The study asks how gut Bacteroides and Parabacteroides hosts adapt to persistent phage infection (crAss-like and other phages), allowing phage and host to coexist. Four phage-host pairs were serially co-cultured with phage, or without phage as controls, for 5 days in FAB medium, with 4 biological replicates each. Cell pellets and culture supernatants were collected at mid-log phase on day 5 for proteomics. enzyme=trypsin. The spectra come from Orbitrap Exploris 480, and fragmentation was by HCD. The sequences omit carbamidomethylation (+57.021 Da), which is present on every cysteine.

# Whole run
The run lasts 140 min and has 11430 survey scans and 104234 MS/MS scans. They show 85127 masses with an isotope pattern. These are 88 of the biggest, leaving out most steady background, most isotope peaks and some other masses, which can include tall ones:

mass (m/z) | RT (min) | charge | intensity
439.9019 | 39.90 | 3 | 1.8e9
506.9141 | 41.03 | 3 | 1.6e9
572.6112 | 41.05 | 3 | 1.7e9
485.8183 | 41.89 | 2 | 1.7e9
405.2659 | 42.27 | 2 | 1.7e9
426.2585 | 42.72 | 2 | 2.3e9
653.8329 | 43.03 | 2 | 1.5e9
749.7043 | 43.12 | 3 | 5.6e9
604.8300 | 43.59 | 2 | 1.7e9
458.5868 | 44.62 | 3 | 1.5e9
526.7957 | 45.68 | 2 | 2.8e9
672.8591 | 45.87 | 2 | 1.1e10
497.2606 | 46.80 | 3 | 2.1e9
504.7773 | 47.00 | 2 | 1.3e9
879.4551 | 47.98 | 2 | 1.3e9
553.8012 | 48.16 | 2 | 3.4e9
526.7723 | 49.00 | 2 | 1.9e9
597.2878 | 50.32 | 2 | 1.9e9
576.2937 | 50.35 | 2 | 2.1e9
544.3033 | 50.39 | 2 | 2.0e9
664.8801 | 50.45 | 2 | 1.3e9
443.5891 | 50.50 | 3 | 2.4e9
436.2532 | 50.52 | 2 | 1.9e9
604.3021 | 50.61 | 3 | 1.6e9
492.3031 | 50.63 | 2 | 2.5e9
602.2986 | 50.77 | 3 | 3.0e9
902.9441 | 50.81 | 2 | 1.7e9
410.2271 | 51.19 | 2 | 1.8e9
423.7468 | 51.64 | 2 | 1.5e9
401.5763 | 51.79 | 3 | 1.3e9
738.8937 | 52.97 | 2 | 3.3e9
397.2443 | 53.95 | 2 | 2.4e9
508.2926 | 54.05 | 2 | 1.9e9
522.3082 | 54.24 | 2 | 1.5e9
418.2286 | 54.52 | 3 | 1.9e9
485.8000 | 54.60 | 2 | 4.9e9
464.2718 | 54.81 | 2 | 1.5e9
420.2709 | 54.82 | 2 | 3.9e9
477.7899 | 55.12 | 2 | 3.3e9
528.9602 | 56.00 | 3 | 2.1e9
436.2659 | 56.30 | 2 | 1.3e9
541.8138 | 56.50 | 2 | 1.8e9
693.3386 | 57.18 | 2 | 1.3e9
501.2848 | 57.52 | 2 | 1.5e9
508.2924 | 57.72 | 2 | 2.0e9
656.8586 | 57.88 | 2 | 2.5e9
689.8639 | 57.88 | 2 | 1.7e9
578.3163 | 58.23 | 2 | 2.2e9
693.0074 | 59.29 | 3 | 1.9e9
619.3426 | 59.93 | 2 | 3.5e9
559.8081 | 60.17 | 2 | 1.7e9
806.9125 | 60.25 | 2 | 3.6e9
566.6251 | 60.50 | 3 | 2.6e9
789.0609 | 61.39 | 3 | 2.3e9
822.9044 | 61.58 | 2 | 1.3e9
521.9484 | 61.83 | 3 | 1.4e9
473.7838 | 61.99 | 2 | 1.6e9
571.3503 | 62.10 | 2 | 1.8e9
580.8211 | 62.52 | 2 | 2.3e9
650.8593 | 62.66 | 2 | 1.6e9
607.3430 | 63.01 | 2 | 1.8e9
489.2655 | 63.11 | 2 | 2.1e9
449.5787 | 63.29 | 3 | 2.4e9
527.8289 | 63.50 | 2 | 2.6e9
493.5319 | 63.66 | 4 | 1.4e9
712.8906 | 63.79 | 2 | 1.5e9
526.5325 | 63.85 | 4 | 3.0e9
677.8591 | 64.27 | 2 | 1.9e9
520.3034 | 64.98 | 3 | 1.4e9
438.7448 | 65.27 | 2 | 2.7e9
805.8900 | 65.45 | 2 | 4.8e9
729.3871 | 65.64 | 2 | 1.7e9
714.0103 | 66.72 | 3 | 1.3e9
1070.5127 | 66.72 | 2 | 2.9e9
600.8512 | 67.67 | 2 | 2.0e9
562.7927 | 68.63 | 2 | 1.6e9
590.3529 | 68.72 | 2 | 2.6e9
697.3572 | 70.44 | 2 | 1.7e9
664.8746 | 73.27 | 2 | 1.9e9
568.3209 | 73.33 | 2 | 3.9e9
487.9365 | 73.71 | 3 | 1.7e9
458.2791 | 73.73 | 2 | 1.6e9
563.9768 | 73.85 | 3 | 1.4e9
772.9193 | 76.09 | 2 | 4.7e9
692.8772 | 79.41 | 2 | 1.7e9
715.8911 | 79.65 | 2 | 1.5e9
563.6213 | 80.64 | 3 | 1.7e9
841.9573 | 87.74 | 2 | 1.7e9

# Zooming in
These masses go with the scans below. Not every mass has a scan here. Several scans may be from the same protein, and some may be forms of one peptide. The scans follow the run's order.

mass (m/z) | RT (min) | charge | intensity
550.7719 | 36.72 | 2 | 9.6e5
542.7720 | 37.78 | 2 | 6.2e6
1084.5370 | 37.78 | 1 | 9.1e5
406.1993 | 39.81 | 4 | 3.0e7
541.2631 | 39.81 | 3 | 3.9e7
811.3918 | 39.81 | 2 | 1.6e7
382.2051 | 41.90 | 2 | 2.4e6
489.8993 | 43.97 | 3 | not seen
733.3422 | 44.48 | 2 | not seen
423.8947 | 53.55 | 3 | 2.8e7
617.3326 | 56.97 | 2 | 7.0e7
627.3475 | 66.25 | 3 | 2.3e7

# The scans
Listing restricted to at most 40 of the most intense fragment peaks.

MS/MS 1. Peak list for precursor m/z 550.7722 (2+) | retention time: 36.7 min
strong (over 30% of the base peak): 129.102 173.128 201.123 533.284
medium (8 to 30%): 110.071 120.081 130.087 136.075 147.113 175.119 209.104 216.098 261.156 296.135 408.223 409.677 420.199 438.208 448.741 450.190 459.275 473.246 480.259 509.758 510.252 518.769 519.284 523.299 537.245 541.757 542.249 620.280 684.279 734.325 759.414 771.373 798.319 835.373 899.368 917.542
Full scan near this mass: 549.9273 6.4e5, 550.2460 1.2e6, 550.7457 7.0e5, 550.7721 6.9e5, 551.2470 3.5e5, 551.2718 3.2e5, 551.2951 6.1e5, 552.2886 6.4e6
Peak identities:
129.102: y1-H2O
110.071: imm H
518.769: p-CH4SO^2+
147.113: y1
541.757: p-H2O^2+
261.156: y2
759.414: y6
448.741: y7^2+
408.223: y3
120.081: imm F
130.087: y1-NH3
Candidate sequences:
* M[Oxidation]GHTLHFNK [0.90]
Probable co-eluting peptide: SITNM[Oxidation]GGTM[Oxidation]R/2 at m/z 550.25, with y1 175.119, b2 201.123, y5 537.245, y6 684.279, y7 798.319, y8 899.368

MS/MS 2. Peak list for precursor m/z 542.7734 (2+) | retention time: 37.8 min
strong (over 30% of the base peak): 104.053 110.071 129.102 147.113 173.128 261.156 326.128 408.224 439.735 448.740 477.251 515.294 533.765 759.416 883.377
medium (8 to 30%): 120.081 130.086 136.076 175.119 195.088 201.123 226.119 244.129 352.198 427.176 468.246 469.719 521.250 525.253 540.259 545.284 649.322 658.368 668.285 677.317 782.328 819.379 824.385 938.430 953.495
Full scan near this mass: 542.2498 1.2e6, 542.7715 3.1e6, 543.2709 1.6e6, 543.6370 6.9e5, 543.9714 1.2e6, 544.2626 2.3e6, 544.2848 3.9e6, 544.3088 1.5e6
Against scan 1, this peptide measures about 16.00 Da lighter. Recurring here: scan 1's y1, y2, y3, y6 and y7^2+.
Peak identities:
129.102: y1-H2O
110.071: imm H
448.740: y7^2+
759.416: y6
261.156: y2
147.113: y1
533.765: p-H2O^2+
477.251: y8^2+
439.735: y7-H2O^2+
326.128: b3
104.053: imm M
408.224: y3
677.317: b6
545.284: y4
120.081: imm F
658.368: y5
130.086: y1-NH3
953.495: y8
468.246: y8-H2O^2+
469.719: b8^2+
540.259: b5
824.385: b7
649.322: a6
938.430: b8
352.198: int HTL
195.088: int GH
244.129: y2-NH3
427.176: b4
Candidate sequences:
* MGHTLHFNK [0.99]
Probable co-eluting peptide: SITNM[Oxidation]GGTMR/2 at m/z 542.25, with y1 175.119, b2 201.123, y5 521.250, y6 668.285, y7 782.328, y8 883.377

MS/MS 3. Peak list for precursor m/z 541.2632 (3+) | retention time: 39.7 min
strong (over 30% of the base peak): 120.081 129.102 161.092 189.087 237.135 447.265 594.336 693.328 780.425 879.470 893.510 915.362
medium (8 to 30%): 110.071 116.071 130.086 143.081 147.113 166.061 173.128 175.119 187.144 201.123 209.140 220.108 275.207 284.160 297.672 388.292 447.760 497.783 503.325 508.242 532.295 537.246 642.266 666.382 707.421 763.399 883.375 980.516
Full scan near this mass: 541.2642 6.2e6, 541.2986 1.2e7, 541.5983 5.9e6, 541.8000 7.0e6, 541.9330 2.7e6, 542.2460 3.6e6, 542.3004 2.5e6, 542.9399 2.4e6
Peak identities:
594.336: y5
447.265: y4
237.135: b2
915.362: b9
693.328: y13^2+
120.081: imm F
879.470: y8
297.672: y5^2+
508.242: y14^3+
707.421: y6
110.071: imm H
175.119: y1
642.266: b6
980.516: y9
209.140: a2
Candidate sequences:
* VHSSCATGDIFGSKR [0.99]
Probable co-eluting peptide: STINYDLKK/2 at m/z 541.30, with y1 147.113, b2 189.087, y2 275.207, y3 388.292, y5 666.382, y6 780.425, y7 893.510

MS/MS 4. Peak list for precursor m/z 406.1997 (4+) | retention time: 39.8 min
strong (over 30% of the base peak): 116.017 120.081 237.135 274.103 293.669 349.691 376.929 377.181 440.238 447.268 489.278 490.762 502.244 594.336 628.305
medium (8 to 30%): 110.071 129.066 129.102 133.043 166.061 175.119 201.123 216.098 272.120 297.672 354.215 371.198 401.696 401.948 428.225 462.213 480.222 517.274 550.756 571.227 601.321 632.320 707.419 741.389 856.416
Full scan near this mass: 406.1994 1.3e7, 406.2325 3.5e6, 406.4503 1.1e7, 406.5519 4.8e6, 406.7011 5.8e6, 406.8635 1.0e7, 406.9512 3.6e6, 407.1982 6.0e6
Same neutral mass as scan 3, in a different charge state and at about the same time. The peaks in common include that scan's b2, y1, y4, y5, y5^2+ and y6.
Peak identities:
594.336: y5
120.081: imm F
447.268: y4
440.238: y8^2+
237.135: b2
490.762: y9^2+
274.103: int TGD
175.119: y1
110.071: imm H
354.215: y6^2+
297.672: y5^2+
571.227: b5
133.043: imm C(cam)
517.274: y10-H2O^2+
401.948: p-H2O^4+ isotope
707.419: y6
401.696: p-H2O^4+
Candidate sequences:
* VHSSCATGDIFGSKR [0.99]

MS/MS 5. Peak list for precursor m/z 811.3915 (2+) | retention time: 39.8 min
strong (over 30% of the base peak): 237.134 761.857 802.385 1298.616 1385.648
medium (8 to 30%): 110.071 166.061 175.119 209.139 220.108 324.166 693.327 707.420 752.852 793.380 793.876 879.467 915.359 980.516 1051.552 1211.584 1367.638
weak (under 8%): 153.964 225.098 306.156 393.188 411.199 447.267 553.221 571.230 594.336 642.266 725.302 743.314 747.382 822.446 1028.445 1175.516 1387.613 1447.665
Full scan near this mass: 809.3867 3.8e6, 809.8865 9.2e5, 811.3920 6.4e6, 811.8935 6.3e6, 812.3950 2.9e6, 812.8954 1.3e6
The same neutral mass as scan 3, in a different charge state and at about the same time. The peaks in common include scan 3's b9, y1, y4, y5, y6, y8, y9 and y13^2+.
Peak identities:
1385.648: y13
237.134: b2
761.857: y14^2+
802.385: p-H2O^2+
1298.616: y12
324.166: b3
707.420: y6
693.327: y13^2+
980.516: y9
1051.552: y10
209.139: a2
1211.584: y11
879.467: y8
175.119: y1
752.852: y14-H2O^2+
110.071: imm H
915.359: b9
1367.638: y13-H2O
642.266: b6
594.336: y5
447.267: y4
225.098: int HS
393.188: b4-H2O
306.156: b3-H2O
743.314: b7
571.230: b5
1447.665: b14
411.199: b4
1028.445: b10
822.446: y7
1175.516: b11
725.302: b7-H2O
553.221: b5-H2O
Candidate sequences:
* VHSSCATGDIFGSKR [0.99]

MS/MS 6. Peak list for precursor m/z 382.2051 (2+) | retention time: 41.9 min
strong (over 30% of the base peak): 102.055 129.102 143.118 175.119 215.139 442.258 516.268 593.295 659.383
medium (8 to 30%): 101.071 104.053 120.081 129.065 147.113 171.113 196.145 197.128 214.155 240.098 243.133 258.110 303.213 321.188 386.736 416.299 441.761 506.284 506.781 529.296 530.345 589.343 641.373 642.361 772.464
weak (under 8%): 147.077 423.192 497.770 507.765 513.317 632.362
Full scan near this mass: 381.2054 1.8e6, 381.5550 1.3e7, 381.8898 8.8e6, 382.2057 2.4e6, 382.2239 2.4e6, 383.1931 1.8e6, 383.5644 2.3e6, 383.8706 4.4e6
Peak identities:
143.118: a2
593.295: y5
129.102: y1-H2O
102.055: imm E
529.296: y5-CH4SO
171.113: b2
147.113: y1
104.053: imm M
423.192: y3
Candidate sequences:
* GIGLM[Oxidation]EK [0.95]

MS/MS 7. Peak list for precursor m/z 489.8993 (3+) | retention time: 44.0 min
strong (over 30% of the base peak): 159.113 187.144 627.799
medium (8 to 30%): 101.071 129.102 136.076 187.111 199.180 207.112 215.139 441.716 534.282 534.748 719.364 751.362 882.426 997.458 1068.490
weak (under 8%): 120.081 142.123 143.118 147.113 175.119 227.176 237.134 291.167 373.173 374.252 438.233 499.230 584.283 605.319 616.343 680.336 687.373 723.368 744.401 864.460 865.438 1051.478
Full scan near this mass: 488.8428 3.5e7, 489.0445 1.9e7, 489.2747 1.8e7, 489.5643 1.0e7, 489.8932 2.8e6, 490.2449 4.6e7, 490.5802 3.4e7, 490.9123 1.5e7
Peak identities:
129.102: y1-H2O
120.081: imm F
723.368: y7
438.233: y4
147.113: y1
291.167: y3
237.134: b2
Candidate sequences:
* VHSSCATGDIFGSK as its M+2 isotope [0.85]
* something else [0.15]

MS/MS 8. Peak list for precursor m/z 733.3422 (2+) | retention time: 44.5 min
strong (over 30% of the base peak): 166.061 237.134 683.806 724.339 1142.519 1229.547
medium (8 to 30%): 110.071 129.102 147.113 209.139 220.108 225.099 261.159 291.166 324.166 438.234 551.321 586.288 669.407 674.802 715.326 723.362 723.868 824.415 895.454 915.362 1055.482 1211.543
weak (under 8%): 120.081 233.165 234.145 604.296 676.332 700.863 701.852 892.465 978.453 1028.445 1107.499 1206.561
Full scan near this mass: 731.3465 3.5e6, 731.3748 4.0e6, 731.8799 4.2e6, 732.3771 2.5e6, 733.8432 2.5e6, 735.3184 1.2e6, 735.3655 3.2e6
Against scan 3, this peptide measures about 156.10 Da lighter. The peaks in common include scan 3's b2 and b9. Moved by the same mass: that scan's y4 to 291.166 (y3 here), y5 to 438.234 (y4 here), y6 to 551.321 (y5 here), y8 to 723.362 (y7 here), y9 to 824.415 (y8 here).
Peak identities:
237.134: b2
1229.547: y12
683.806: y13^2+
724.339: p-H2O^2+
1142.519: y11
129.102: y1-H2O
324.166: b3
209.139: a2
110.071: imm H
674.802: y13-H2O^2+
438.234: y4
147.113: y1
291.166: y3
1055.482: y10
551.321: y5
824.415: y8
1211.543: y12-H2O
895.454: y9
915.362: b9
225.099: int HS
723.362: y7
261.159: int IF
1028.445: b10
120.081: imm F
234.145: y2
233.165: int IF-CO
Candidate sequences:
* VHSSCATGDIFGSK [0.99]

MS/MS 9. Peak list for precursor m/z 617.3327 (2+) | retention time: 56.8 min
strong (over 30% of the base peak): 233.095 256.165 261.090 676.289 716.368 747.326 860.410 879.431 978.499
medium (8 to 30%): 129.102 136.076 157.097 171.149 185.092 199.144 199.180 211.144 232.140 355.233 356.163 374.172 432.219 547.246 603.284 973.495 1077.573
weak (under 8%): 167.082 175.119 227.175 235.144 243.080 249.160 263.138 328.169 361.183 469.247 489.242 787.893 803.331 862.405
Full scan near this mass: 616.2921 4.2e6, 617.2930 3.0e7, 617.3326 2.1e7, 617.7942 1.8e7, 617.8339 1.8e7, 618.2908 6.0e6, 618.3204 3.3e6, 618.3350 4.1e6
Peak identities:
879.431: y7
256.165: b3
978.499: y8
716.368: y6
603.284: y5
129.102: a2
157.097: b2
232.140: y2
171.149: int VV-CO
136.076: imm Y
1077.573: y9
199.144: int VV
355.233: b4
361.183: y3
175.119: y1
862.405: y7-NH3
489.242: y4
263.138: int VY
235.144: int VY-CO
Candidate sequences:
* GVVVYLNQEGR [0.99]
Probable co-eluting peptide: EMILAEDAEGR/2 at m/z 617.29, with b2 261.090, b3 374.172, y4 432.219, y5 547.246, y6 676.289, y7 747.326, y8 860.410, y9 973.495

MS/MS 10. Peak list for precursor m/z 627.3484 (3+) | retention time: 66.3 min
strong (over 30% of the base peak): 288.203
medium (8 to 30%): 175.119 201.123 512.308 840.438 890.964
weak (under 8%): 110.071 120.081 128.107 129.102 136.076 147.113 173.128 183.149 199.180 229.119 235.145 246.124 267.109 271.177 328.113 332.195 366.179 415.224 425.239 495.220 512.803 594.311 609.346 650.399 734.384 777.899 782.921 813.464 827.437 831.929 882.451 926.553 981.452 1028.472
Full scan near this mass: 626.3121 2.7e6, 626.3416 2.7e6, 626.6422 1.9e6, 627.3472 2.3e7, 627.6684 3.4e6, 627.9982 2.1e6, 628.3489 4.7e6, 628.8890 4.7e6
Peak identities:
890.964: y15^2+
201.123: b2
129.102: y1-H2O
173.128: a2
147.113: y1
882.451: y15-NH3^2+
110.071: imm H
332.195: y3
831.929: b14^2+
Candidate sequences:
* VTDEEIRKVEHLVNAK [0.90]

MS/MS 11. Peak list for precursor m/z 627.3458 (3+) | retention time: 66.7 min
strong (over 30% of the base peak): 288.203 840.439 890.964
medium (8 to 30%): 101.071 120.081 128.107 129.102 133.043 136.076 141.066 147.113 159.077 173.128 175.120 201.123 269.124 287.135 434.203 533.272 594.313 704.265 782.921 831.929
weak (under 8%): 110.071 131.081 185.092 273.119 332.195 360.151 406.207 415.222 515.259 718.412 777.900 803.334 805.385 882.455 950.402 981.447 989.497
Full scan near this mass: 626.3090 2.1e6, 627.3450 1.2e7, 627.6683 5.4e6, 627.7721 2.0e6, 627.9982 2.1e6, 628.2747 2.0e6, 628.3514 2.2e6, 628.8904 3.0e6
Same precursor as scan 10 and at about the same time. The peaks in common include scan 10's b2, b14^2+, y1, y3 and y15^2+.
Peak identities:
890.964: y15^2+
840.439: y14^2+
173.128: a2
201.123: b2
129.102: y1-H2O
147.113: y1
831.929: b14^2+
882.455: y15-NH3^2+
110.071: imm H
332.195: y3
718.412: y12^2+
Candidate sequences:
* VTDEEIRKVEHLVNAK [0.90]

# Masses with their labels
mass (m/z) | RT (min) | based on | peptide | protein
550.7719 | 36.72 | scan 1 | M[Oxidation]GHTLHFNK | ribBA
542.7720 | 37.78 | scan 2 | MGHTLHFNK | ribBA
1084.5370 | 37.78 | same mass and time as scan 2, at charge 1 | MGHTLHFNK | ribBA
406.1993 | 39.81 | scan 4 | VHSSCATGDIFGSKR | ribBA
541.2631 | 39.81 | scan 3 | VHSSCATGDIFGSKR | ribBA
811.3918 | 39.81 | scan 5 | VHSSCATGDIFGSKR | ribBA
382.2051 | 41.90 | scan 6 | GIGLM[Oxidation]EK | ribBA
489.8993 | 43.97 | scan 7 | VHSSCATGDIFGSK as its M+2 isotope | ribBA
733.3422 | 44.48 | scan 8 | VHSSCATGDIFGSK | ribBA
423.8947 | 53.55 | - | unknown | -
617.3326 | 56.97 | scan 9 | GVVVYLNQEGR | ribBA
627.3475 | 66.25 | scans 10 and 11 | VTDEEIRKVEHLVNAK | a variant or close relative of alaS

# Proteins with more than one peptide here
- Scans 1, 2, 3, 4, 5, 6, 7, 8 and 9: 5 peptides of Riboflavin biosynthesis protein RibBA (ribBA, A0A415AB67, Bacteroides intestinalis). These scans cover residues 256-270, 290-307 and 396-404 of its 404 residues.